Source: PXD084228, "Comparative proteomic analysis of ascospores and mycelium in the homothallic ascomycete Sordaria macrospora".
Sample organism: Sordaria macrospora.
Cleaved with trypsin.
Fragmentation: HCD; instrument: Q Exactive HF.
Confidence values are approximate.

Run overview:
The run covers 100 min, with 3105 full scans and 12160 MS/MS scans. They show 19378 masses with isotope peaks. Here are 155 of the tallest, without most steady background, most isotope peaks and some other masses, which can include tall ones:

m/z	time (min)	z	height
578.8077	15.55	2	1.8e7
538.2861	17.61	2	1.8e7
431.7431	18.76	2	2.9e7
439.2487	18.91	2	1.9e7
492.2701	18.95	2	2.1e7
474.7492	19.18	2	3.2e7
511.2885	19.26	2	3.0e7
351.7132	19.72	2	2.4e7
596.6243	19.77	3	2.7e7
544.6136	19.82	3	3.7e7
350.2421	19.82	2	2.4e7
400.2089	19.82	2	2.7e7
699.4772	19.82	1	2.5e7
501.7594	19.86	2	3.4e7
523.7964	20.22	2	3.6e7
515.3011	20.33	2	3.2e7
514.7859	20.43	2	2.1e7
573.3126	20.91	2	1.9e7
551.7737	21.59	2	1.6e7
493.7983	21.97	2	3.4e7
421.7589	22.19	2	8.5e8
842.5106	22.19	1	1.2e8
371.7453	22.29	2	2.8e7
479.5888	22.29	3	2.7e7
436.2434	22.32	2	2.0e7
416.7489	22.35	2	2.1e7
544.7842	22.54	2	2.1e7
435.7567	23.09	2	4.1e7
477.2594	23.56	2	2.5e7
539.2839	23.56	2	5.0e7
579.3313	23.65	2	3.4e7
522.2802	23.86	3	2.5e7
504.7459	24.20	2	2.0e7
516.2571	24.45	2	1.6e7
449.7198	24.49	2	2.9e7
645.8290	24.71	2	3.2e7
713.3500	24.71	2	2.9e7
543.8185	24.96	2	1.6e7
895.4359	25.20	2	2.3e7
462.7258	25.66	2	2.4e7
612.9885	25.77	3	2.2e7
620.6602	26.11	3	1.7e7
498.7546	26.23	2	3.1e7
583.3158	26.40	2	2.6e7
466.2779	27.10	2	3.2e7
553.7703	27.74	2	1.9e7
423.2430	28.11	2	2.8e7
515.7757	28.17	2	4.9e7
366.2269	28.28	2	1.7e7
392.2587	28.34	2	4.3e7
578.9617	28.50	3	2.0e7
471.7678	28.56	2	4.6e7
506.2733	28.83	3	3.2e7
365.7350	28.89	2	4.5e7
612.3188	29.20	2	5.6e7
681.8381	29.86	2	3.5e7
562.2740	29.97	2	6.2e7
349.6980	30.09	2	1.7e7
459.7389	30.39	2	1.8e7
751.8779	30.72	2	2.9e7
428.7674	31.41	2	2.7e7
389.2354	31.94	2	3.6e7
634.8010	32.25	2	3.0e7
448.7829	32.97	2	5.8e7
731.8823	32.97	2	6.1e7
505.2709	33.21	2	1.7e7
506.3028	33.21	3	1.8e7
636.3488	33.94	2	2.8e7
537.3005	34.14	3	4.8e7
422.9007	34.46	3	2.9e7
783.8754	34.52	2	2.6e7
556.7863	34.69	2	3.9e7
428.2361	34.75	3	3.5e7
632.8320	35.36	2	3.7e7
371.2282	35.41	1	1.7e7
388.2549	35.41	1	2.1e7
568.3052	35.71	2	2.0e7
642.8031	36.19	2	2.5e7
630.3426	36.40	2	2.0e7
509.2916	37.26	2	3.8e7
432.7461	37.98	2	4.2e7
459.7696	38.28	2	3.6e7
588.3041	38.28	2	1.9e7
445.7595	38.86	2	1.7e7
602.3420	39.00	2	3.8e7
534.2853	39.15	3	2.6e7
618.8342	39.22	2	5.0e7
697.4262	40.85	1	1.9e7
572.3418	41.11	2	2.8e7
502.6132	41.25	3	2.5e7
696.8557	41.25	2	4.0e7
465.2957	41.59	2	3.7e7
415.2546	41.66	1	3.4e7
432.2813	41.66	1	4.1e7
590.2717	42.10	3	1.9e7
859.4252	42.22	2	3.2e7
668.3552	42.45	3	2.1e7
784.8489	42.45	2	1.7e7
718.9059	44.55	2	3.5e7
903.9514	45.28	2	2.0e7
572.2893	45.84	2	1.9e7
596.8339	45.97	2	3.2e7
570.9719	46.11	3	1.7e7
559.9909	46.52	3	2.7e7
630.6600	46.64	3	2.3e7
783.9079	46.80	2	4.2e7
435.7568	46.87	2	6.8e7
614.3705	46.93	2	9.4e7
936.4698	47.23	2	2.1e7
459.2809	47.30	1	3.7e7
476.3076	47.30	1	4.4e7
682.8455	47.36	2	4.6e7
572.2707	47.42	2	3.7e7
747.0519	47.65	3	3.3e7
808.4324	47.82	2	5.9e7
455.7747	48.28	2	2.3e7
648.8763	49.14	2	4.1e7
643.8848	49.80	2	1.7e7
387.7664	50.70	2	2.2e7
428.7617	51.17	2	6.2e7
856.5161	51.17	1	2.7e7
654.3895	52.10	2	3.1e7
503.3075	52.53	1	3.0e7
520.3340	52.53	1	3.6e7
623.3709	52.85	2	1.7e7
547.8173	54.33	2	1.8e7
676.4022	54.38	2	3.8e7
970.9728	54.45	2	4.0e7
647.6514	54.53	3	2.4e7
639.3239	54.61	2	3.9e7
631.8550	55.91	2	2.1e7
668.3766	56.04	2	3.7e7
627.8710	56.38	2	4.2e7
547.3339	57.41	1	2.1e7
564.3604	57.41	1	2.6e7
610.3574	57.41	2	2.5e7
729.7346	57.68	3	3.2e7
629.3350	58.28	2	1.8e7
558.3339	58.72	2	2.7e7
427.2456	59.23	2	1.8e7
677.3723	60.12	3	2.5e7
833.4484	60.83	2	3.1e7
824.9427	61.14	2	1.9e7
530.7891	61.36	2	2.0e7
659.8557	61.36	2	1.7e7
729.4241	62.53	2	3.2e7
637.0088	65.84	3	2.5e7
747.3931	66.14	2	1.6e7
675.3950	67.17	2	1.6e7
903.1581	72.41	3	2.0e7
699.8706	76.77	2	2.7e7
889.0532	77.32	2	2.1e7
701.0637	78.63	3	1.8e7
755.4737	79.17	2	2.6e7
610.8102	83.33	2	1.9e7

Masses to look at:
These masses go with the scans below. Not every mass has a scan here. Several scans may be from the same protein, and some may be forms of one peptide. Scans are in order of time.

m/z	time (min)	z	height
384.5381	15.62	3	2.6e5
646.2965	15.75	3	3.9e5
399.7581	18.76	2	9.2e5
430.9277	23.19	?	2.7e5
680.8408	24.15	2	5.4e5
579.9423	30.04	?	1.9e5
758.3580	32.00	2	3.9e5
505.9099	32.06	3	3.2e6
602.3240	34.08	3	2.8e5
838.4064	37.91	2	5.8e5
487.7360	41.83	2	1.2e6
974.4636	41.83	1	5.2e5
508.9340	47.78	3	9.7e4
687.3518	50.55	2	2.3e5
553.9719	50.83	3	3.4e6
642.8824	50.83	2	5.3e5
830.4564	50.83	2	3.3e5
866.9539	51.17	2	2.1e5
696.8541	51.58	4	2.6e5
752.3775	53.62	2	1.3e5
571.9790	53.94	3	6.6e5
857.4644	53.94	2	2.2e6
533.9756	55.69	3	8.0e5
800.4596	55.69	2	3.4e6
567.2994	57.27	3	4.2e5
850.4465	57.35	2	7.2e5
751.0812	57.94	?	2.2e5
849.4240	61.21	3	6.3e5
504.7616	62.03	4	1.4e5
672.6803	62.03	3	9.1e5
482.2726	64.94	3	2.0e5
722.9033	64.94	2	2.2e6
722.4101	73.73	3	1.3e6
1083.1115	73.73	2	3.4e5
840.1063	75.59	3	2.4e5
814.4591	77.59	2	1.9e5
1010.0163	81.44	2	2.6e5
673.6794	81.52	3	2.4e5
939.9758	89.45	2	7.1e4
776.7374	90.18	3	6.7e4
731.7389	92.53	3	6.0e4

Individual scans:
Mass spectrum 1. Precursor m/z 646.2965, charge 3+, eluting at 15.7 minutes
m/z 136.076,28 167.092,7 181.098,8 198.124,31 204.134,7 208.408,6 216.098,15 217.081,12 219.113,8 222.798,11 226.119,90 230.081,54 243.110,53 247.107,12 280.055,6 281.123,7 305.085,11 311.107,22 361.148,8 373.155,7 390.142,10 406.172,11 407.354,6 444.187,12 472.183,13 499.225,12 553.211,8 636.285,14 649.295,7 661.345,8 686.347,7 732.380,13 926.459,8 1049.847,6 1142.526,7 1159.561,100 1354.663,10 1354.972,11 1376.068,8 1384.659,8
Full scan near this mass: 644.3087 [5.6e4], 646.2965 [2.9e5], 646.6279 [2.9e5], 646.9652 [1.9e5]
Assignment: GGQYM[+15.9949]PQPGLQQHAGHQS [strong]
Fragment ions: 1159.561 -> y11 | 243.110 -> b3 | 136.076 -> immonium Y | 216.098 -> y2-H2O | 636.285 -> y6 | 217.081 -> y2-NH3 | 499.225 -> y5 | 406.172 -> b4 | 1384.659 -> y13 | 553.211 -> b5 | 661.345 -> PGLQQH internal | 1142.526 -> y11-NH3 | 373.155 -> M[+15.9949]PQ internal

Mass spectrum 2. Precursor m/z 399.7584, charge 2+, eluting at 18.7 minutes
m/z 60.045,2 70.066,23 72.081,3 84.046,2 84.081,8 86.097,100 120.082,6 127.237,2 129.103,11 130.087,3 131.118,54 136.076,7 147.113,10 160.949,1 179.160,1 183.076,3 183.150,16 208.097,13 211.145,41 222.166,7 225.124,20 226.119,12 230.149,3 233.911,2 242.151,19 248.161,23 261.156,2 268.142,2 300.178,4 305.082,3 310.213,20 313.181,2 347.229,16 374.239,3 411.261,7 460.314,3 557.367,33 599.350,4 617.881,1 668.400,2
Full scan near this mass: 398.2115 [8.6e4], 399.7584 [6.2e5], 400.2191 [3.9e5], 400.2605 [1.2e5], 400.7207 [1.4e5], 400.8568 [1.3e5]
Assignment: LQPLVTK [very strong]
Fragment ions: 86.097 -> immonium L/I | 211.145 -> PL internal | 557.367 -> y5 | 70.066 -> immonium P | 248.161 -> y2 | 310.213 -> PLV internal | 225.124 -> b2-NH3 | 242.151 -> b2 | 347.229 -> y3 | 183.150 -> PL-CO internal | 226.119 -> QP internal | 129.103 -> y1-H2O | 147.113 -> y1 | 84.081 -> immonium K-NH3 | 411.261 -> PLVT internal | 130.087 -> y1-NH3 | 72.081 -> immonium V | 460.314 -> y4 | 230.149 -> y2-H2O | 668.400 -> y6-NH3 | 84.046 -> immonium Q-NH3

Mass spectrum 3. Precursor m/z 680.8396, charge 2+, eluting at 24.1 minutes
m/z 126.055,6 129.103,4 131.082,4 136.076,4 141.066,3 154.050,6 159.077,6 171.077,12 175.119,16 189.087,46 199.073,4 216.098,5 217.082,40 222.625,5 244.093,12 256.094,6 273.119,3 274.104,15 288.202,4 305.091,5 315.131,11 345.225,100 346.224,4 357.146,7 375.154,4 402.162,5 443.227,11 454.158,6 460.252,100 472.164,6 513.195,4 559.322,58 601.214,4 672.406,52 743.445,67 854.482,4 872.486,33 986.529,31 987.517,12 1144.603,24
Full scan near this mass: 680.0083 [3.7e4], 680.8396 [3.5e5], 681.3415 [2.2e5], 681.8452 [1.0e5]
Assignment: SEGTNEALVN[+0.9840]GIR [very strong]
Fragment ions: 345.225 -> y3 | 460.252 -> y4 | 743.445 -> y7 | 559.322 -> y5 | 672.406 -> y6 | 189.087 -> a2 | 217.082 -> b2 | 872.486 -> y8 | 986.529 -> y9 | 1144.603 -> y11 | 175.119 -> y1 | 274.104 -> b3 | 244.093 -> NE internal | 443.227 -> y4-NH3 | 315.131 -> NEA internal | 256.094 -> b3-H2O | 472.164 -> b5-NH3 | 159.077 -> GT internal | 216.098 -> TN internal | 402.162 -> EGTN internal | 854.482 -> y8-H2O | 601.214 -> b6-NH3 | 199.073 -> b2-H2O | 288.202 -> y2 | 131.082 -> GT-CO internal | 375.154 -> b4 | 141.066 -> GT-H2O internal | 273.119 -> GTN internal

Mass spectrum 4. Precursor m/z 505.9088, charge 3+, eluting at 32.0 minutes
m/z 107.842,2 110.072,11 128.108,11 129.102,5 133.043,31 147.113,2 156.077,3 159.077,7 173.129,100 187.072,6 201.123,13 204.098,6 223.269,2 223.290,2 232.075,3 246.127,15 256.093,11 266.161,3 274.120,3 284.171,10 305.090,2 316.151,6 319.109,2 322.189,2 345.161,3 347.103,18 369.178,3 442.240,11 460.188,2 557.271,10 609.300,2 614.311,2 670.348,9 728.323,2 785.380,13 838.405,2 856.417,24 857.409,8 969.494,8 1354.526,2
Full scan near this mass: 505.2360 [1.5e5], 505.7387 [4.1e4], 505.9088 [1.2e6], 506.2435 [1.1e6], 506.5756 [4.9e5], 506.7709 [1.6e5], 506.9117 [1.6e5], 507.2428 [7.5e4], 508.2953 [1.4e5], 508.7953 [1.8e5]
Assignment: SIDAC[+57.0215]LADLDGTHK [very strong]
Fragment ions: 173.129 -> a2 | 133.043 -> immonium C(cam) | 856.417 -> y8 | 347.103 -> DAC[+57.0215] internal | 246.127 -> C[+57.0215]L-CO internal | 201.123 -> b2 | 785.380 -> y7 | 110.072 -> immonium H | 442.240 -> y4 | 557.271 -> y5 | 284.171 -> y2 | 670.348 -> y6 | 969.494 -> y9 | 159.077 -> GT internal | 187.072 -> DA internal | 316.151 -> b3 | 129.102 -> y1-H2O | 266.161 -> y2-H2O | 369.178 -> b4-H2O | 274.120 -> C[+57.0215]L internal | 232.075 -> AC[+57.0215] internal | 345.161 -> AC[+57.0215]L internal | 838.405 -> y8-H2O | 147.113 -> y1 | 460.188 -> IDAC[+57.0215] internal

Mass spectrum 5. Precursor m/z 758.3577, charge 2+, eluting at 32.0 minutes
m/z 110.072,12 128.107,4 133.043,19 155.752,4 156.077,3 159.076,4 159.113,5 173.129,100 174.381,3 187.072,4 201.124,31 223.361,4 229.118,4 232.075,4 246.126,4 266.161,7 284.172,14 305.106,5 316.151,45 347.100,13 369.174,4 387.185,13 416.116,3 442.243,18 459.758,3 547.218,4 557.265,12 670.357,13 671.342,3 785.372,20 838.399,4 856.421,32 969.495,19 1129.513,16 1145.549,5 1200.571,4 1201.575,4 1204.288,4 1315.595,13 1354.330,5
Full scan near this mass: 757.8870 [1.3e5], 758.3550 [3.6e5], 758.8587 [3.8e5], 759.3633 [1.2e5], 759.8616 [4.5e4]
Same neutral mass as scan 4, in a different charge state and at about the same time. Shared peaks include scan 4's b3, y2, y4, y5, y6, y7, y8 and y9.
Assignment: SIDAC[+57.0215]LADLDGTHK [very strong]
Fragment ions: 173.129 -> a2 | 316.151 -> b3 | 856.421 -> y8 | 201.124 -> b2 | 785.372 -> y7 | 133.043 -> immonium C(cam) | 969.495 -> y9 | 442.243 -> y4 | 1129.513 -> y10 | 284.172 -> y2 | 387.185 -> b4 | 347.100 -> DAC[+57.0215] internal | 670.357 -> y6 | 1315.595 -> y12 | 110.072 -> immonium H | 557.265 -> y5 | 266.161 -> y2-H2O | 159.076 -> GT internal | 838.399 -> y8-H2O | 547.218 -> b5 | 1201.575 -> y11 iso1 | 187.072 -> DA internal | 232.075 -> AC[+57.0215] internal | 1200.571 -> y11 | 369.174 -> b4-H2O | 229.118 -> ID internal

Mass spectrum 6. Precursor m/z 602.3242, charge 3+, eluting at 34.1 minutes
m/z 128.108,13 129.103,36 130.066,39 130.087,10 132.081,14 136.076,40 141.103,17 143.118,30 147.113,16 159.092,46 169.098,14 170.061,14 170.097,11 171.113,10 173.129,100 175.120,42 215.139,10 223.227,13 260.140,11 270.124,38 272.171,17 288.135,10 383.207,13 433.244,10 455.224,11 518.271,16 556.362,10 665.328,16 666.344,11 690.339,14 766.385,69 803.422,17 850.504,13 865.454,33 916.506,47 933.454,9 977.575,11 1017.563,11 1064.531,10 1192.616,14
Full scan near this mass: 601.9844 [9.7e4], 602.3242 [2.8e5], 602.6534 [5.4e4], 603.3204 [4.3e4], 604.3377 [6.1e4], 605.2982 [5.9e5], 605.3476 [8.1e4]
Assignment: AAQTLPASGAAVTFNTQR isolated at M+1 [strong]
Fragment ions: 766.385 -> y6 | 175.120 -> y1 | 865.454 -> y7 | 518.271 -> y4 | 665.328 -> y5 | 455.224 -> PASGAA internal | 1064.531 -> y10

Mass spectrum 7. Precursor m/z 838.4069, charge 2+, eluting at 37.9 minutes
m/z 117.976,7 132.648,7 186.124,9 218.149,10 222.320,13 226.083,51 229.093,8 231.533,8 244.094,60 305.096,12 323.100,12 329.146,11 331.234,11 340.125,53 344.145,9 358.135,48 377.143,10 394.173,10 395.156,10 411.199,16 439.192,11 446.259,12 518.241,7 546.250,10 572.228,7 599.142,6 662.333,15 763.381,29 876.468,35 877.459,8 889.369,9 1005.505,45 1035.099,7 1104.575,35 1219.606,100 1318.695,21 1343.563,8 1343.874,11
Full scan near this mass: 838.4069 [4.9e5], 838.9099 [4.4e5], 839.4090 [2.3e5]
Assignment: ENNVDVELTSEDLAK [very strong]
Fragment ions: 1219.606 -> y11 | 244.094 -> b2 | 340.125 -> b3-H2O | 226.083 -> b2-H2O | 358.135 -> b3 | 1005.505 -> y9 | 1104.575 -> y10 | 876.468 -> y8 | 763.381 -> y7 | 662.333 -> y6 | 446.259 -> y4 | 329.146 -> NVD internal | 331.234 -> y3 | 439.192 -> b4-H2O | 218.149 -> y2 | 344.145 -> DVE internal | 229.093 -> NN internal | 572.228 -> b5

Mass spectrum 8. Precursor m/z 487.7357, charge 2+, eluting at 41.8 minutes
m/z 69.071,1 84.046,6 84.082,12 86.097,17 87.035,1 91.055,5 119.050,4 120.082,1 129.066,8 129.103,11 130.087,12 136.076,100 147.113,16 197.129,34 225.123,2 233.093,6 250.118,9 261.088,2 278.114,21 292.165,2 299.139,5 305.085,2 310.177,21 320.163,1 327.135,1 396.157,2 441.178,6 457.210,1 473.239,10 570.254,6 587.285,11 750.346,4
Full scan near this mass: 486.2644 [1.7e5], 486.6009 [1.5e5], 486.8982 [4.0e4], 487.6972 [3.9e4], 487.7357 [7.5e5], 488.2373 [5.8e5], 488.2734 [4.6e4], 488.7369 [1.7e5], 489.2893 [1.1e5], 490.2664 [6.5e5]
Assignment: [-17.0265]-QIYNYYK [very strong]
Fragment ions: 136.076 -> immonium Y | 197.129 -> a2 | 278.114 -> YN internal | 310.177 -> y2 | 86.097 -> immonium L/I | 147.113 -> y1 | 130.087 -> y1-NH3 | 84.082 -> immonium K-NH3 | 587.285 -> y4 | 129.103 -> y1-H2O | 473.239 -> y3 | 250.118 -> YN-CO internal | 570.254 -> y4-NH3 | 441.178 -> YNY internal | 84.046 -> a1 | 299.139 -> YY-CO internal | 750.346 -> y5 | 292.165 -> y2-H2O | 225.123 -> b2 | 327.135 -> YY internal

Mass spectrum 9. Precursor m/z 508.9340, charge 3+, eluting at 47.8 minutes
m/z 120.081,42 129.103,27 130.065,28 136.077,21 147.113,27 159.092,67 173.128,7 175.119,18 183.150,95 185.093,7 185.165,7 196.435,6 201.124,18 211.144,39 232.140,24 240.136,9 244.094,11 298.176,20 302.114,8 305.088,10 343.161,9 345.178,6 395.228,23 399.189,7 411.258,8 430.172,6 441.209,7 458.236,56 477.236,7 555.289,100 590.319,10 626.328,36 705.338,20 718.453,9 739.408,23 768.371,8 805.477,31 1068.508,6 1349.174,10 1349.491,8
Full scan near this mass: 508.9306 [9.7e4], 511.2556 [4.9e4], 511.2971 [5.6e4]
Assignment: GTVQDWVIAPPEGR [strong]
Fragment ions: 555.289 -> y5 | 159.092 -> immonium W | 458.236 -> y4 | 626.328 -> y6 | 232.140 -> y2 | 739.408 -> y7 | 175.119 -> y1 | 240.136 -> b3-H2O | 343.161 -> VQD internal | 768.371 -> b7-H2O | 441.209 -> y4-NH3 | 430.172 -> QDW internal

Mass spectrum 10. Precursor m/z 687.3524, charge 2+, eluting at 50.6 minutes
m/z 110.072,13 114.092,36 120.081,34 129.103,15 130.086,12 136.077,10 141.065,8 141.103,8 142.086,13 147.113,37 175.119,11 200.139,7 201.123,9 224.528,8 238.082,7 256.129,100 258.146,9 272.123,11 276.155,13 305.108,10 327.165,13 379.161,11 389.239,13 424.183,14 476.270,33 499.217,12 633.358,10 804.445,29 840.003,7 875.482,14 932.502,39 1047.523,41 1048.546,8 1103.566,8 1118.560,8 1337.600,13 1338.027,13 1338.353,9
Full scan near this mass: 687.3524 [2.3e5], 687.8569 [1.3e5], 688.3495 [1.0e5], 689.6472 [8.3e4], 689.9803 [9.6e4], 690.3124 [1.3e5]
Assignment: [+27.9949]-LNADGATNLSLEK [strong]
Fragment ions: 256.129 -> b2 | 1047.523 -> y10 | 932.502 -> y9 | 147.113 -> y1 | 114.092 -> a1 | 476.270 -> y4 | 804.445 -> y7 | 129.103 -> y1-H2O | 424.183 -> b4-H2O | 875.482 -> y8 | 142.086 -> b1 | 389.239 -> y3 | 327.165 -> b3 | 276.155 -> y2 | 130.086 -> y1-NH3 | 499.217 -> b5 | 201.123 -> LS internal | 258.146 -> y2-H2O | 1118.560 -> y11

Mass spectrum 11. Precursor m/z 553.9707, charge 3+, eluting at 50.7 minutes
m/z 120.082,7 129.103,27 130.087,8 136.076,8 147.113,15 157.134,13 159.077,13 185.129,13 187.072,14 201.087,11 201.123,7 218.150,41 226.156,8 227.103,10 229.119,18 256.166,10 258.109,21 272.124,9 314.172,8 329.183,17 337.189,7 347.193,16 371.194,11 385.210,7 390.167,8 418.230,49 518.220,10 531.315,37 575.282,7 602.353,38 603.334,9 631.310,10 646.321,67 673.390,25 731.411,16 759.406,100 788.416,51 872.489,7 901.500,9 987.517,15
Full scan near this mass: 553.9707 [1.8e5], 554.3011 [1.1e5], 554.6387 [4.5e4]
Assignment: KPEYGALLDAAIAEAK [very strong]
Fragment ions: 759.406 -> b7 | 646.321 -> b6 | 788.416 -> y8 | 418.230 -> y4 | 218.150 -> y2 | 602.353 -> y6 | 531.315 -> y5 | 129.103 -> y1-H2O | 673.390 -> y7 | 258.109 -> DAA internal | 229.119 -> LD internal | 329.183 -> y3-H2O | 731.411 -> a7 | 347.193 -> y3 | 987.517 -> b9 | 147.113 -> y1 | 187.072 -> DA internal | 185.129 -> AL internal | 157.134 -> AL-CO internal | 159.077 -> DA-CO internal | 371.194 -> LDAA internal | 201.087 -> AE internal | 631.310 -> PEYGAL internal | 256.166 -> AAI internal | 227.103 -> PE internal | 901.500 -> y9 | 272.124 -> AEA internal | 226.156 -> b2 | 130.087 -> y1-NH3 | 136.076 -> immonium Y | 390.167 -> PEY internal | 314.172 -> IAE internal | 872.489 -> b8 | 575.282 -> b5 | 385.210 -> AIAE internal | 201.123 -> y2-NH3 | 337.189 -> b3-H2O

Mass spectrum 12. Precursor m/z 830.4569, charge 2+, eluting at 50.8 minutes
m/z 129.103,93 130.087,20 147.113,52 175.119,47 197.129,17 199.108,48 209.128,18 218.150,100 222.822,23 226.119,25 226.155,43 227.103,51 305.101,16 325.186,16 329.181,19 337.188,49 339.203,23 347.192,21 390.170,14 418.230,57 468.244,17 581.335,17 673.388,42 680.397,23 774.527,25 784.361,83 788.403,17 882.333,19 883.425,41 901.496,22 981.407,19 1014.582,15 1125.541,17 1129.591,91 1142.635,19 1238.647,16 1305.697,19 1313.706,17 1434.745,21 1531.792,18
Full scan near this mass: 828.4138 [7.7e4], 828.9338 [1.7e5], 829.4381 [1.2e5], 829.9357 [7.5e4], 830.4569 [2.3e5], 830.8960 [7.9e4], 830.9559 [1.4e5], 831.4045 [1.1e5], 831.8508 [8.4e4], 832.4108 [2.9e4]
Same neutral mass as scan 11, in a different charge state and at about the same time. Recurring here: that scan's b2, y1, y2, y3, y4, y7, y8 and y9.
Assignment: KPEYGALLDAAIAEAK [very strong]
Fragment ions: 218.150 -> y2 | 129.103 -> y1-H2O | 1129.591 -> b11 | 418.230 -> y4 | 147.113 -> y1 | 227.103 -> PE internal | 337.188 -> b3-H2O | 199.108 -> PE-CO internal | 226.155 -> b2 | 673.388 -> y7 | 901.496 -> y9 | 347.192 -> y3 | 1434.745 -> y14 | 130.087 -> y1-NH3 | 1142.635 -> y12 | 1305.697 -> y13 | 329.181 -> y3-H2O | 209.128 -> b2-NH3 | 1531.792 -> y15 | 1313.706 -> b13 | 788.403 -> y8 | 1014.582 -> y10

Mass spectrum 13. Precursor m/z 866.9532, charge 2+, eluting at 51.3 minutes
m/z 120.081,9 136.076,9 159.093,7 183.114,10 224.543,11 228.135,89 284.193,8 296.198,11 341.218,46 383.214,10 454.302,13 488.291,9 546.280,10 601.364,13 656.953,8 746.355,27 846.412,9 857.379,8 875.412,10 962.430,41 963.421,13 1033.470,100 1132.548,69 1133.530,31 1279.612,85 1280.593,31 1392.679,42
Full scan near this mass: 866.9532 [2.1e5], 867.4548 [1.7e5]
Assignment: GAVLLFVASEAEYHAR [very strong]
Fragment ions: 1033.470 -> y9 | 228.135 -> b3 | 1279.612 -> y11 | 1132.548 -> y10 | 341.218 -> b4 | 1392.679 -> y12 | 962.430 -> y8 | 746.355 -> y6 | 454.302 -> b5 | 601.364 -> b6 | 383.214 -> y3 | 546.280 -> y4 | 875.412 -> y7 | 120.081 -> immonium F | 136.076 -> immonium Y | 857.379 -> y7-H2O

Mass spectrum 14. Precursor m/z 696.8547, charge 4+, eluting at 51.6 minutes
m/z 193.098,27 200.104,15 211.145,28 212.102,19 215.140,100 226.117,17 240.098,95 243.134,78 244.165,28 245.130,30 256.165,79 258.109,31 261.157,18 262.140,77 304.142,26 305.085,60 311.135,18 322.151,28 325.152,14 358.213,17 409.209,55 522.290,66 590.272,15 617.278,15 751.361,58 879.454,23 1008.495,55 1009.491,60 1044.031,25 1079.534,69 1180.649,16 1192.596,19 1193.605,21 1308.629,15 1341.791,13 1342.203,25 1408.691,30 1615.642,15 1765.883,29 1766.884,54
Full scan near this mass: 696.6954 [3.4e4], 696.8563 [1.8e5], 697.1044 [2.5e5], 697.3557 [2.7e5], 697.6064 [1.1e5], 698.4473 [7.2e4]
Assignment: AALEQANPSHPFLTDLAEKNDLFDK [strong]
Fragment ions: 256.165 -> b3 | 262.140 -> y2 | 1079.534 -> y9 | 522.290 -> y4 | 1009.491 -> y8 iso1 | 751.361 -> y6 | 409.209 -> y3 | 1008.495 -> y8 | 1766.884 -> y15 iso1 | 1408.691 -> y12 | 1765.883 -> y15 | 322.151 -> PSH internal | 304.142 -> PSH-H2O internal | 1044.031 -> y18^2 | 879.454 -> y7 | 358.213 -> PFL internal

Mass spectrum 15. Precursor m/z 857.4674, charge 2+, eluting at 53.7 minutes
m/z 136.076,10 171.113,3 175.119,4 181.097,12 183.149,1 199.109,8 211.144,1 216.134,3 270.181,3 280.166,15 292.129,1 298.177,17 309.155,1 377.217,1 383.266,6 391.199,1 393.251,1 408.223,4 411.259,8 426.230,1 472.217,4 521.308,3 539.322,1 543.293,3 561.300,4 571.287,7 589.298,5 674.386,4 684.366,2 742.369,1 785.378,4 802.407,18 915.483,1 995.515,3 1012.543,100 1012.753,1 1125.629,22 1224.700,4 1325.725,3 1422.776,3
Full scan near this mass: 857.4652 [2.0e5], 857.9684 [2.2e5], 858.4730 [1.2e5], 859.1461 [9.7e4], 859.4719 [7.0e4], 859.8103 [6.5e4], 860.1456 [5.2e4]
Assignment: AGYPTVIPIPGATTAER [very strong]
Fragment ions: 1012.543 -> y10 | 1125.629 -> y11 | 802.407 -> y8 | 298.177 -> PTV internal | 280.166 -> PTV-H2O internal | 181.097 -> PT-H2O internal | 136.076 -> immonium Y | 411.259 -> PTVI internal | 199.109 -> PT internal | 571.287 -> b6-H2O | 589.298 -> b6 | 1224.700 -> y12 | 561.300 -> a6 | 175.119 -> y1 | 785.378 -> y8-NH3 | 472.217 -> b5-H2O | 1422.776 -> y14 | 171.113 -> PT-CO internal | 995.515 -> y10-NH3 | 1325.725 -> y13 | 684.366 -> b7-H2O | 915.483 -> y9 | 292.129 -> b3 | 211.144 -> IP internal | 183.149 -> IP-CO internal

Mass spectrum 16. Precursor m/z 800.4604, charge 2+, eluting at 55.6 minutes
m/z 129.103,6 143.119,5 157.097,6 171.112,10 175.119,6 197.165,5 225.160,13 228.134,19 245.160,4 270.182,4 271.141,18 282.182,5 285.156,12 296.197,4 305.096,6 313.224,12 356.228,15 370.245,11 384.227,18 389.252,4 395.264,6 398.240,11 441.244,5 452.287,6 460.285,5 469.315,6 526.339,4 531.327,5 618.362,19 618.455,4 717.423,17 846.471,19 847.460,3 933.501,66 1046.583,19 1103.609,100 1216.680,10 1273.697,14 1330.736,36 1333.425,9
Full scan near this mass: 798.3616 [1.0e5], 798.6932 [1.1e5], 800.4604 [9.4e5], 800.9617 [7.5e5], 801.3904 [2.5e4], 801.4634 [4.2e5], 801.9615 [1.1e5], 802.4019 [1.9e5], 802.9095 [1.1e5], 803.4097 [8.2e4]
Assignment: GVIGGIGLSEVSAATIR [very strong]
Fragment ions: 1103.609 -> y11 | 933.501 -> y9 | 1330.736 -> y14 | 1046.583 -> y10 | 846.471 -> y8 | 618.362 -> y6 | 228.134 -> IGG internal | 384.227 -> b5 | 717.423 -> y7 | 356.228 -> a5 | 1273.697 -> y13 | 285.156 -> GGIG internal | 1216.680 -> y12 | 171.112 -> IG internal | 175.119 -> y1 | 129.103 -> a2 | 157.097 -> b2 | 460.285 -> y4 | 143.119 -> IG-CO internal | 531.327 -> y5 | 389.252 -> y3 | 270.182 -> b3

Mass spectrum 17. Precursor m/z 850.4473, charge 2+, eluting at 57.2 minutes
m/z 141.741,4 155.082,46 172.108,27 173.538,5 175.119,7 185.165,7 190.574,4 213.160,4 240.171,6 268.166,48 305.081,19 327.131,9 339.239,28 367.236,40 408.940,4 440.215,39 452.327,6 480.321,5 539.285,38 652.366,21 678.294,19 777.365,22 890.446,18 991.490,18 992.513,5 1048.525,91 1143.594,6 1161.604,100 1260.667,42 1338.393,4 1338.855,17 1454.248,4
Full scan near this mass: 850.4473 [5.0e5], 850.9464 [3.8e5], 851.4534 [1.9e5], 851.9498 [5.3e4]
Assignment: GDPGLVLGTLVC[+57.0215]QTNR [very strong]
Fragment ions: 1161.604 -> y10 | 1048.525 -> y9 | 268.166 -> PGL internal | 155.082 -> PG internal | 1260.667 -> y11 | 367.236 -> PGLV internal | 440.215 -> b5 | 539.285 -> b6 | 777.365 -> y6 | 652.366 -> b7 | 678.294 -> y5 | 991.490 -> y8 | 890.446 -> y7 | 327.131 -> b4 | 175.119 -> y1 | 185.165 -> LV-CO internal | 1143.594 -> y10-H2O | 480.321 -> PGLVL internal | 213.160 -> LV internal

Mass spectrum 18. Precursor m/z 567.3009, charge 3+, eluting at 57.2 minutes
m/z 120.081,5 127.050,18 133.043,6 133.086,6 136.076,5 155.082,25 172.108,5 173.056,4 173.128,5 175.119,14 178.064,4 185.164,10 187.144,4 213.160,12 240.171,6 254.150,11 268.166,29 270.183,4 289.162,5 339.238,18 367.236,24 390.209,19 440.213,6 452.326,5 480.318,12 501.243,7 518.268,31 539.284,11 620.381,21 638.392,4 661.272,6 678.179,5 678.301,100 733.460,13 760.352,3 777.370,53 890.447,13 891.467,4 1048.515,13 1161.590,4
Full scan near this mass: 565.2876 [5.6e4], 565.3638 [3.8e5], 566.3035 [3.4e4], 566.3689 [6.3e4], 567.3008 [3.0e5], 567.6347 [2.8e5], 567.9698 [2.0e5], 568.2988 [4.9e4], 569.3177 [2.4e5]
The same neutral mass as scan 17, in a different charge state and at about the same time. Recurring here: scan 17's b5, b6, y1, y5, y6, y7 and y9.
Assignment: GDPGLVLGTLVC[+57.0215]QTNR [very strong]
Fragment ions: 678.301 -> y5 | 777.370 -> y6 | 518.268 -> y4 | 268.166 -> PGL internal | 155.082 -> PG internal | 367.236 -> PGLV internal | 390.209 -> y3 | 175.119 -> y1 | 1048.515 -> y9 | 890.447 -> y7 | 213.160 -> LV internal | 480.318 -> PGLVL internal | 539.284 -> b6 | 185.164 -> LV-CO internal | 501.243 -> y4-NH3 | 133.043 -> immonium C(cam) | 661.272 -> y5-NH3 | 440.213 -> b5 | 289.162 -> y2 | 173.056 -> b2 | 270.183 -> GLV internal

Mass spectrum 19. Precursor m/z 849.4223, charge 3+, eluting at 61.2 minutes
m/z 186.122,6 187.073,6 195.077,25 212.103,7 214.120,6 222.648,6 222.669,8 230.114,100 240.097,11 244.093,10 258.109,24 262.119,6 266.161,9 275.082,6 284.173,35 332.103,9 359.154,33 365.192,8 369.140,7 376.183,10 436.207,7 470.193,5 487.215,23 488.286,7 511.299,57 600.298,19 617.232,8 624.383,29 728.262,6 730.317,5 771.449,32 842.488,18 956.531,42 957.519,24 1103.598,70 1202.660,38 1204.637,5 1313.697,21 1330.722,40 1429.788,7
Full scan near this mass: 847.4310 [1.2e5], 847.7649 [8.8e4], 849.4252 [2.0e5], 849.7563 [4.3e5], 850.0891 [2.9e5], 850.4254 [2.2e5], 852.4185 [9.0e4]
Assignment: TQEQLGEGC[+57.0215]NVQVFNAFIGGLHK [very strong]
Fragment ions: 230.114 -> b2 | 1103.598 -> y10 | 511.299 -> y5 | 956.531 -> y9 | 1330.722 -> y12 | 1202.660 -> y11 | 284.173 -> y2 | 359.154 -> b3 | 771.449 -> y7 | 624.383 -> y6 | 258.109 -> QE internal | 487.215 -> b4 | 1313.697 -> y12-NH3 | 600.298 -> b5 | 842.488 -> y8 | 240.097 -> QE-H2O internal | 244.093 -> GEG internal | 332.103 -> GC[+57.0215]N internal | 266.161 -> y2-H2O | 365.192 -> GGLH internal | 1429.788 -> y13 | 212.103 -> b2-H2O | 186.122 -> NV-CO internal | 262.119 -> FN internal | 275.082 -> C[+57.0215]N internal | 187.073 -> GE internal | 214.120 -> NV internal | 470.193 -> b4-NH3

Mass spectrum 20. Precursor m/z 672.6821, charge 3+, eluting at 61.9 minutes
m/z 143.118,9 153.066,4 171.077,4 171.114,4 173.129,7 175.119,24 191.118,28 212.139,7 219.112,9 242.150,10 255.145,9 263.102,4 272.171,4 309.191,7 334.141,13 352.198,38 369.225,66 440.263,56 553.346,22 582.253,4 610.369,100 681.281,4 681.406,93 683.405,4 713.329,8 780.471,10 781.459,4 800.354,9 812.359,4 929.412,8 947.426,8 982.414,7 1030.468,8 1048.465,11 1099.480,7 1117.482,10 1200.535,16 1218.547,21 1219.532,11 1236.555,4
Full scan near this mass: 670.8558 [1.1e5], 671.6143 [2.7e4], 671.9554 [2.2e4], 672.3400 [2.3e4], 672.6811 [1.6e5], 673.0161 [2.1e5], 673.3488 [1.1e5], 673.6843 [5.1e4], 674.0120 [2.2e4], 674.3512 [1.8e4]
Assignment: AFDLEHSFTSTVAGLAPPR [very strong]
Fragment ions: 610.369 -> y6 | 681.406 -> y7 | 369.225 -> y3 | 440.263 -> y4 | 352.198 -> y3-NH3 | 191.118 -> a2 | 175.119 -> y1 | 553.346 -> y5 | 1218.547 -> b11-H2O | 334.141 -> b3 | 1048.465 -> b9 | 780.471 -> y8 | 242.150 -> AGL internal | 800.354 -> b7 | 255.145 -> y2-NH3 | 143.118 -> VA-CO internal | 219.112 -> b2 | 1030.468 -> b9-H2O | 713.329 -> b6 | 947.426 -> b8 | 929.412 -> b8-H2O | 272.171 -> y2 | 263.102 -> FD internal | 1236.555 -> b11 | 171.114 -> VA internal

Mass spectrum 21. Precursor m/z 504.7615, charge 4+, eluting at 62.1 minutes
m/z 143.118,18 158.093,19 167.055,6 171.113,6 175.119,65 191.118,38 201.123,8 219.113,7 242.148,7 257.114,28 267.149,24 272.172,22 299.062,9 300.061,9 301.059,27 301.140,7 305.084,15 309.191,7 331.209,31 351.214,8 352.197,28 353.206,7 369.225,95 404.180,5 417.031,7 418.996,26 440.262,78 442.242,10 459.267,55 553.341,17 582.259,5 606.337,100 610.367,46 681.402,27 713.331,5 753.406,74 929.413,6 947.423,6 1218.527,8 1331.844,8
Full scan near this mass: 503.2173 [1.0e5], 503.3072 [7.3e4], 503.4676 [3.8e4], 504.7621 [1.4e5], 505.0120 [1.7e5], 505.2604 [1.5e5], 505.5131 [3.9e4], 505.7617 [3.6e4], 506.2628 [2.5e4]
The same neutral mass as scan 20, at another charge and at about the same time. Recurring here: scan 20's b8, y1, y2, y3, y4, y5, y6 and y7.
Assignment: AFDLEHSFTSTVAGLAPPR [very strong]
Fragment ions: 369.225 -> y3 | 440.262 -> y4 | 175.119 -> y1 | 610.367 -> y6 | 191.118 -> a2 | 352.197 -> y3-NH3 | 681.402 -> y7 | 272.172 -> y2 | 158.093 -> y1-NH3 | 143.118 -> VA-CO internal | 553.341 -> y5 | 351.214 -> y3-H2O | 201.123 -> TV internal | 219.113 -> b2 | 242.148 -> AGL internal | 171.113 -> VA internal | 947.423 -> b8 | 929.413 -> b8-H2O | 713.331 -> b6

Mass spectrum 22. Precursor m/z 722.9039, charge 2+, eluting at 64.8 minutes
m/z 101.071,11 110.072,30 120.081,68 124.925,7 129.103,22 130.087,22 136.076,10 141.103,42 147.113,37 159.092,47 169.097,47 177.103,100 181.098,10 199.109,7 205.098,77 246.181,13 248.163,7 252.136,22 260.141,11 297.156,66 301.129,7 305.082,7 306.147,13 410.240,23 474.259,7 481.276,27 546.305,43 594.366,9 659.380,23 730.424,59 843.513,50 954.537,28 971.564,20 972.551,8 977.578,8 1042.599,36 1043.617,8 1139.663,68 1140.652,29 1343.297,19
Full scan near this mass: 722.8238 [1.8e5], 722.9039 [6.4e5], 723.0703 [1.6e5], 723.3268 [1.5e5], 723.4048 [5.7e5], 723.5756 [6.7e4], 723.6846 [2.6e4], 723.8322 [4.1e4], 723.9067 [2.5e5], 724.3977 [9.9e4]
Assignment: GFTPAQLAINWVK [very strong]
Fragment ions: 177.103 -> a2 | 205.098 -> b2 | 120.081 -> immonium F | 1139.663 -> y10 | 297.156 -> PAQ internal | 730.424 -> y6 | 843.513 -> y7 | 169.097 -> PA internal | 159.092 -> immonium W | 546.305 -> y4 | 141.103 -> PA-CO internal | 147.113 -> y1 | 1042.599 -> y9 | 954.537 -> y8-NH3 | 481.276 -> PAQLA internal | 410.240 -> PAQL internal | 659.380 -> y5 | 129.103 -> y1-H2O | 130.087 -> y1-NH3 | 971.564 -> y8 | 246.181 -> y2 | 306.147 -> b3 | 101.071 -> immonium Q | 181.098 -> TP-H2O internal | 199.109 -> TP internal | 301.129 -> NW internal

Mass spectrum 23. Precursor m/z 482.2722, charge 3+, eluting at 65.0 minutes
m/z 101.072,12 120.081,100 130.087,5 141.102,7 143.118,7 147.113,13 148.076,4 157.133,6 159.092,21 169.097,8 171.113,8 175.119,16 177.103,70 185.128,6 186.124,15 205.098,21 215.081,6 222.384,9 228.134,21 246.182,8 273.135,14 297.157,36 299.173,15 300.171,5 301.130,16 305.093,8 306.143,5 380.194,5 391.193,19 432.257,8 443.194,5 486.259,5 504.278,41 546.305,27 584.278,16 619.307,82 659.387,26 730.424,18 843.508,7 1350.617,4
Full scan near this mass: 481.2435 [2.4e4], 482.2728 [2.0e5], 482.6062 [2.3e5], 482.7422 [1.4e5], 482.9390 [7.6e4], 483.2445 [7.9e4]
The same neutral mass as scan 22, at another charge and at about the same time. The peaks in common include that scan's b2, b3, y1, y2, y4, y5, y6 and y7.
Assignment: GFTPAQLAINWVK [very strong]
Fragment ions: 120.081 -> immonium F | 177.103 -> a2 | 297.157 -> PAQ internal | 546.305 -> y4 | 659.387 -> y5 | 159.092 -> immonium W | 205.098 -> b2 | 228.134 -> IN internal | 730.424 -> y6 | 584.278 -> b6-H2O | 301.130 -> NW internal | 299.173 -> AIN internal | 273.135 -> NW-CO internal | 147.113 -> y1 | 101.072 -> immonium Q | 246.182 -> y2 | 432.257 -> y3 | 169.097 -> PA internal | 141.102 -> PA-CO internal | 843.508 -> y7 | 185.128 -> LA internal | 157.133 -> LA-CO internal | 306.143 -> b3 | 130.087 -> y1-NH3

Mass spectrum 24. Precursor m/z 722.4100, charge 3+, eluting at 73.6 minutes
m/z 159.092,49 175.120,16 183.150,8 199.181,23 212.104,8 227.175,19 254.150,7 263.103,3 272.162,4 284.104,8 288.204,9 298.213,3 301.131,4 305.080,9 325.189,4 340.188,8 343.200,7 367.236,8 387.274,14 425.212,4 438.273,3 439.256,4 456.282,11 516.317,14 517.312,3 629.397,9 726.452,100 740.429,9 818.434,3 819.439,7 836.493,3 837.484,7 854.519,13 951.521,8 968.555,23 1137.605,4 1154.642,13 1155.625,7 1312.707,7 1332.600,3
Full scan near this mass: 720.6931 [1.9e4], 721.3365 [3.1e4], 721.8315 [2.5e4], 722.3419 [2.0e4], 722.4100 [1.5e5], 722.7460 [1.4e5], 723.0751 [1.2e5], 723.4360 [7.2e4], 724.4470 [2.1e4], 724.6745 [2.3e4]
Assignment: ILASALGGGLSAWNQPIEVIR [very strong]
Fragment ions: 726.452 -> y6 | 159.092 -> immonium W | 968.555 -> y8 | 199.181 -> a2 | 227.175 -> b2 | 175.120 -> y1 | 516.317 -> y4 | 387.274 -> y3 | 854.519 -> y7 | 1154.642 -> y9 | 456.282 -> b5 | 629.397 -> y5 | 288.204 -> y2 | 740.429 -> b9 | 951.521 -> y8-NH3 | 340.188 -> PIE internal | 367.236 -> b4-H2O | 343.200 -> LASA internal | 837.484 -> y7-NH3 | 254.150 -> LAS-H2O internal | 1312.707 -> y11 | 272.162 -> LAS internal | 439.256 -> PIEV internal | 1137.605 -> y9-NH3 | 301.131 -> WN internal | 438.273 -> b5-H2O | 298.213 -> b3 | 836.493 -> y7-H2O

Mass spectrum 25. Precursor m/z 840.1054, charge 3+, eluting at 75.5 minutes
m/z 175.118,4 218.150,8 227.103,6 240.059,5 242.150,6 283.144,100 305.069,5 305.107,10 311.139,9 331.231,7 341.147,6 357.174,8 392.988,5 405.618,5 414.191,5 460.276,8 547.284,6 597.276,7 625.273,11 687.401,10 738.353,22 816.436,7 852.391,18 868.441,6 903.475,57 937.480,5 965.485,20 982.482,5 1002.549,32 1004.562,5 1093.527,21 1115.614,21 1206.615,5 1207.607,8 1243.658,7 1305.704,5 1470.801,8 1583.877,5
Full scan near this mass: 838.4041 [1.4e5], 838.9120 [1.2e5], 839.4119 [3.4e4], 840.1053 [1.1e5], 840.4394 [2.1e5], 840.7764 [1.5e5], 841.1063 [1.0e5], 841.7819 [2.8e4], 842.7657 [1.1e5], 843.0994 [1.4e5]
Assignment: FYPENFHLNIQLVSELNELAK [very strong]
Fragment ions: 283.144 -> a2 | 903.475 -> y8 | 1002.549 -> y9 | 738.353 -> PENFHL internal | 1115.614 -> y10 | 625.273 -> PENFH internal | 687.401 -> y6 | 311.139 -> b2 | 218.150 -> y2 | 357.174 -> ELN internal | 460.276 -> y4 | 1470.801 -> y13 | 331.231 -> y3 | 816.436 -> y7 | 227.103 -> PE internal | 341.147 -> PEN internal | 242.150 -> IQ internal | 1583.877 -> y14

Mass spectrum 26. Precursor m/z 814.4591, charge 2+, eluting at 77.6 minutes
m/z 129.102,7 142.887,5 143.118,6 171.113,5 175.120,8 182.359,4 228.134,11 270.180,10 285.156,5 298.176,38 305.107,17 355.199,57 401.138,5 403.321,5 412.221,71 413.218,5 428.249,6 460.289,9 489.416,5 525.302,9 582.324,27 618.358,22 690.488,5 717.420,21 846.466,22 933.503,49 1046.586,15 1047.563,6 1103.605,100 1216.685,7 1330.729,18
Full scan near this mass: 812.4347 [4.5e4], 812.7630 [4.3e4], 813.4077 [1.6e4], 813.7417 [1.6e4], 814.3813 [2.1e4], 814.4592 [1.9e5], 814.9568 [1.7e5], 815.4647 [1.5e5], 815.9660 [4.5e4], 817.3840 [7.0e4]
Against scan 16, the neutral mass is about 28.00 Da heavier. The peaks in common include scan 16's y6, y7, y8, y9, y10, y11, y12 and y14. Moved by the same mass: that scan's b3 to 298.176, b5 to 412.221.
Assignment: [+27.9949]-GVIGGIGLSEVSAATIR [strong]
Fragment ions: 1103.605 -> y11 | 412.221 -> b5 | 355.199 -> b4 | 933.503 -> y9 | 298.176 -> b3 | 582.324 -> b7 | 846.466 -> y8 | 618.358 -> y6 | 717.420 -> y7 | 1330.729 -> y14 | 1046.586 -> y10 | 228.134 -> IGG internal | 270.180 -> a3 | 525.302 -> b6 | 460.289 -> y4 | 175.120 -> y1 | 1216.685 -> y12 | 143.118 -> IG-CO internal | 285.156 -> GGIG internal | 171.113 -> IG internal

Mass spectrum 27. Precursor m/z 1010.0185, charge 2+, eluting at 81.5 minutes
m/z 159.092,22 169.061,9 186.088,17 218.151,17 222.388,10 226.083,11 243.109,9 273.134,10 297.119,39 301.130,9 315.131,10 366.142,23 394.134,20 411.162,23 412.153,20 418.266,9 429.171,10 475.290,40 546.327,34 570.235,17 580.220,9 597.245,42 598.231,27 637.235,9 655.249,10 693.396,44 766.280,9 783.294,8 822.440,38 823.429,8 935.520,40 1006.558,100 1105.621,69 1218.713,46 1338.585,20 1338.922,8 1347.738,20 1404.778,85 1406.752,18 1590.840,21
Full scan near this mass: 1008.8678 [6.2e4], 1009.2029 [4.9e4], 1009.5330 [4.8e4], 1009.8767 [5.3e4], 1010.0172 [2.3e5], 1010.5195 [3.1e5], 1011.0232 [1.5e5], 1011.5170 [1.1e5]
Assignment: EGQNWGELVALEFAGSLAK [very strong]
Fragment ions: 1006.558 -> y10 | 1404.778 -> y14 | 1105.621 -> y11 | 1218.713 -> y12 | 693.396 -> y7 | 597.245 -> b5-H2O | 935.520 -> y9 | 475.290 -> y5 | 297.119 -> b3-H2O | 822.440 -> y8 | 546.327 -> y6 | 598.231 -> b5-NH3 | 411.162 -> b4-H2O | 159.092 -> immonium W | 1590.840 -> y15 | 412.153 -> b4-NH3 | 218.151 -> y2 | 186.088 -> GQ internal | 315.131 -> b3 | 655.249 -> b6-NH3 | 429.171 -> b4 | 273.134 -> NW-CO internal | 301.130 -> NW internal | 418.266 -> y4 | 169.061 -> b2-H2O | 243.109 -> QN internal

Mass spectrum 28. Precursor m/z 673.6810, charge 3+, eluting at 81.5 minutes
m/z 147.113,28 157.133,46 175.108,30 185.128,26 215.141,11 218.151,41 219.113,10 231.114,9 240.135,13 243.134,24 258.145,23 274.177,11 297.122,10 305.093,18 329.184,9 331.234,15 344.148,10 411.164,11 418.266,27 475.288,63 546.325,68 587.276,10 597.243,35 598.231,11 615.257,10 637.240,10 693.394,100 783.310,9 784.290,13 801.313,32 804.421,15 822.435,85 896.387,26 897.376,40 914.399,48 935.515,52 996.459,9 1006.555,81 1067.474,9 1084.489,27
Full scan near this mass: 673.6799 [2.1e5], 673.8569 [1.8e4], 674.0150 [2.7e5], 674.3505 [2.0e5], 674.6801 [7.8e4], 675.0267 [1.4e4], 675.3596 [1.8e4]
Same neutral mass as scan 27, at another charge and at about the same time. Recurring here: scan 27's y2, y4, y5, y6, y7, y8, y9 and y10.
Assignment: EGQNWGELVALEFAGSLAK [very strong]
Fragment ions: 693.394 -> y7 | 822.435 -> y8 | 1006.555 -> y10 | 546.325 -> y6 | 475.288 -> y5 | 935.515 -> y9 | 914.399 -> b8 | 157.133 -> AL-CO internal | 218.151 -> y2 | 897.376 -> b8-NH3 | 597.243 -> b5-H2O | 801.313 -> b7 | 147.113 -> y1 | 418.266 -> y4 | 185.128 -> AL internal | 896.387 -> b8-H2O | 243.134 -> EL internal | 258.145 -> GSL internal | 804.421 -> y8-H2O | 331.234 -> y3 | 784.290 -> b7-NH3 | 240.135 -> GSL-H2O internal | 411.164 -> b4-H2O | 598.231 -> b5-NH3 | 215.141 -> EL-CO internal | 615.257 -> b5 | 219.113 -> FA internal | 297.122 -> b3-H2O | 1067.474 -> b10-NH3 | 329.184 -> AGSL internal | 783.310 -> b7-H2O

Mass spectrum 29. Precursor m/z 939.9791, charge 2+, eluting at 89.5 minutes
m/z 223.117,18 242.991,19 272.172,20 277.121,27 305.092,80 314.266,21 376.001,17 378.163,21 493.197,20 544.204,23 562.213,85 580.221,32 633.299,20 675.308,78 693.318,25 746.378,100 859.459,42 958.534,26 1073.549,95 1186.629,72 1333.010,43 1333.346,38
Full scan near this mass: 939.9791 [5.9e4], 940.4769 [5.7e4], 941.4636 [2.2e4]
Assignment: [+27.9949]-TFTDSLIDVLASTNTPR [strong]
Fragment ions: 746.378 -> y7 | 1073.549 -> y10 | 562.213 -> b5-H2O | 675.308 -> b6-H2O | 1186.629 -> y11 | 859.459 -> y8 | 580.221 -> b5 | 277.121 -> b2 | 958.534 -> y9 | 693.318 -> b6 | 378.163 -> b3 | 272.172 -> y2 | 493.197 -> b4

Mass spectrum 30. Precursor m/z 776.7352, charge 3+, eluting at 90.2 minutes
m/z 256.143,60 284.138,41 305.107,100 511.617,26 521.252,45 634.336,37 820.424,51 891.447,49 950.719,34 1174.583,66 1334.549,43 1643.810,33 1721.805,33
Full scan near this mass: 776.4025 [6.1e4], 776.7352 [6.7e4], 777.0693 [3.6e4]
Assignment: GGIFGFYQGLIPWAWIEGSTK isolated at M+1 [strong]
Fragment ions: 1174.583 -> y10 | 256.143 -> PW-CO internal | 820.424 -> y7 | 891.447 -> y8 | 521.252 -> y5 | 284.138 -> PW internal | 634.336 -> y6

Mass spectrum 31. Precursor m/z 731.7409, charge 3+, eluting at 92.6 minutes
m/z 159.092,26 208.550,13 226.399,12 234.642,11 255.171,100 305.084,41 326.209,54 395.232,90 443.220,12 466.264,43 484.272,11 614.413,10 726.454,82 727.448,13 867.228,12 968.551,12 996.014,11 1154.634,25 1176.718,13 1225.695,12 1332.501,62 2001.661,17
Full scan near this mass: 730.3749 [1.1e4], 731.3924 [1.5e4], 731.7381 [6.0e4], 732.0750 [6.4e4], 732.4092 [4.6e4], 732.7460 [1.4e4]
Assignment: [+27.9949]-ILASALGGGLSAWNQPIEVIR [weak]
Fragment ions: 255.171 -> b2 | 395.232 -> b4-H2O | 726.454 -> y6 | 326.209 -> b3 | 466.264 -> b5-H2O | 159.092 -> immonium W | 1154.634 -> y9 | 968.551 -> b11

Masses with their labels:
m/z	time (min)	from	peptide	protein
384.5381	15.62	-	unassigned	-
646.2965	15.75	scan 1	GGQYM[+15.9949]PQPGLQQHAGHQS	mcm1
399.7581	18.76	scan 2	LQPLVTK	mcm1
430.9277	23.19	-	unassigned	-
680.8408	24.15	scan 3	SEGTNEALVN[+0.9840]GIR	Pyridoxamine 5'-phosphate oxidase N-terminal domain-containing protein (A0A8S8ZZQ0)
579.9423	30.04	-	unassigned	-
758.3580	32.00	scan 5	SIDAC[+57.0215]LADLDGTHK	NADP-dependent oxidoreductase domain-containing protein (A0A8S9A5I5)
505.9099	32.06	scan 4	SIDAC[+57.0215]LADLDGTHK	NADP-dependent oxidoreductase domain-containing protein (A0A8S9A5I5)
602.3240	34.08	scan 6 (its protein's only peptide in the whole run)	AAQTLPASGAAVTFNTQR isolated at M+1	rhomboid protease (A0A8S8ZLQ4) (rests on one peptide)
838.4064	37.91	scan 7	ENNVDVELTSEDLAK	NADP-dependent oxidoreductase domain-containing protein (A0A8S9A5I5)
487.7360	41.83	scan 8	[-17.0265]-QIYNYYK	Transaldolase (A0A8S9A325)
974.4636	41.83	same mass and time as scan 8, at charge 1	[-17.0265]-QIYNYYK	Transaldolase (A0A8S9A325)
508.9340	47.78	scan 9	GTVQDWVIAPPEGR	Pyridoxamine 5'-phosphate oxidase N-terminal domain-containing protein (A0A8S8ZZQ0)
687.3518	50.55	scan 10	[+27.9949]-LNADGATNLSLEK	Transaldolase (A0A8S9A325)
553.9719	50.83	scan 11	KPEYGALLDAAIAEAK	Transaldolase (A0A8S9A325)
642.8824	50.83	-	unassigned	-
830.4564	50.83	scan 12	KPEYGALLDAAIAEAK	Transaldolase (A0A8S9A325)
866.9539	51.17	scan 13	GAVLLFVASEAEYHAR	Mitochondrial DNA replication protein YHM2 (A0A8S8ZH28)
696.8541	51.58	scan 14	AALEQANPSHPFLTDLAEKNDLFDK	Coatomer subunit epsilon (A0A8S9A5W7)
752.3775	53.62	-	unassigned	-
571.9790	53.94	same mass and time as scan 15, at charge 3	AGYPTVIPIPGATTAER	NADP-dependent oxidoreductase domain-containing protein (A0A8S9A5I5)
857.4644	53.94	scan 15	AGYPTVIPIPGATTAER	NADP-dependent oxidoreductase domain-containing protein (A0A8S9A5I5)
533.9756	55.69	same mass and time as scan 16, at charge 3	GVIGGIGLSEVSAATIR	NADP-dependent oxidoreductase domain-containing protein (A0A8S9A5I5)
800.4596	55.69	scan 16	GVIGGIGLSEVSAATIR	NADP-dependent oxidoreductase domain-containing protein (A0A8S9A5I5)
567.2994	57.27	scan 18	GDPGLVLGTLVC[+57.0215]QTNR	N-acetyltransferase domain-containing protein (A0A8S9A1J8)
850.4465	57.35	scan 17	GDPGLVLGTLVC[+57.0215]QTNR	N-acetyltransferase domain-containing protein (A0A8S9A1J8)
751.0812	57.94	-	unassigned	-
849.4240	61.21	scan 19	TQEQLGEGC[+57.0215]NVQVFNAFIGGLHK	N-acetyltransferase domain-containing protein (A0A8S9A1J8)
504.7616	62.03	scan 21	AFDLEHSFTSTVAGLAPPR	MICOS complex subunit (A0A8S9A5P9)
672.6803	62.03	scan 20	AFDLEHSFTSTVAGLAPPR	MICOS complex subunit (A0A8S9A5P9)
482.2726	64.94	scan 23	GFTPAQLAINWVK	NADP-dependent oxidoreductase domain-containing protein (A0A8S9A5I5)
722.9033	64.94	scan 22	GFTPAQLAINWVK	NADP-dependent oxidoreductase domain-containing protein (A0A8S9A5I5)
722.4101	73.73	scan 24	ILASALGGGLSAWNQPIEVIR	Mitochondrial DNA replication protein YHM2 (A0A8S8ZH28)
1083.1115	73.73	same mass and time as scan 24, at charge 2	ILASALGGGLSAWNQPIEVIR	Mitochondrial DNA replication protein YHM2 (A0A8S8ZH28)
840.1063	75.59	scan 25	FYPENFHLNIQLVSELNELAK	NADP-dependent oxidoreductase domain-containing protein (A0A8S9A5I5)
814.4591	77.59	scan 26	[+27.9949]-GVIGGIGLSEVSAATIR	NADP-dependent oxidoreductase domain-containing protein (A0A8S9A5I5)
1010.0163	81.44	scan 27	EGQNWGELVALEFAGSLAK	N-acetyltransferase domain-containing protein (A0A8S9A1J8)
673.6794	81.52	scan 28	EGQNWGELVALEFAGSLAK	N-acetyltransferase domain-containing protein (A0A8S9A1J8)
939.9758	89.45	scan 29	[+27.9949]-TFTDSLIDVLASTNTPR	MICOS complex subunit (A0A8S9A5P9)
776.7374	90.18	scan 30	GGIFGFYQGLIPWAWIEGSTK isolated at M+1	Mitochondrial DNA replication protein YHM2 (A0A8S8ZH28)
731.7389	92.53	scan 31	[+27.9949]-ILASALGGGLSAWNQPIEVIR (only a guess)	Mitochondrial DNA replication protein YHM2 (A0A8S8ZH28), if the peptide is right

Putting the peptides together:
- Scans 1 and 2: 2 peptides of MADS box protein (mcm1, Q0VZ34). These scans cover residues 116-122 and 209-226 of its 226 residues.
- Scans 3 and 9: 2 peptides of Pyridoxamine 5'-phosphate oxidase N-terminal domain-containing protein (SMACR_01281, A0A8S8ZZQ0). These scans cover residues 233-259 of its 259 residues.
- Scans 4, 5, 7, 15, 16, 22, 23, 25 and 26: 6 peptides of NADP-dependent oxidoreductase domain-containing protein (SMACR_00518, A0A8S9A5I5). These scans cover residues 102-115, 145-161, 232-252, 255-267, 273-289 and 292-306 of its 329 residues.
- Scans 8, 10, 11 and 12: 3 peptides of Transaldolase (SMACR_05032, A0A8S9A325). These scans cover residues 46-61, 209-215 and 264-276 of its 324 residues.
- Scans 13, 24 and 30: 3 peptides of Mitochondrial DNA replication protein YHM2 (SMACR_02400, A0A8S8ZH28). These scans cover residues 70-106 and 221-241 of its 316 residues. Scan 31 may belong here too.
- Scans 17, 18, 19, 27 and 28: 3 peptides of N-acetyltransferase domain-containing protein (SMACR_01558, A0A8S9A1J8). These scans cover residues 113-135, 143-158 and 219-237 of its 252 residues.
- Scans 20, 21 and 29: 2 peptides of MICOS complex subunit (SMACR_04959, A0A8S9A5P9). These scans cover residues 92-108 and 145-163 of its 280 residues.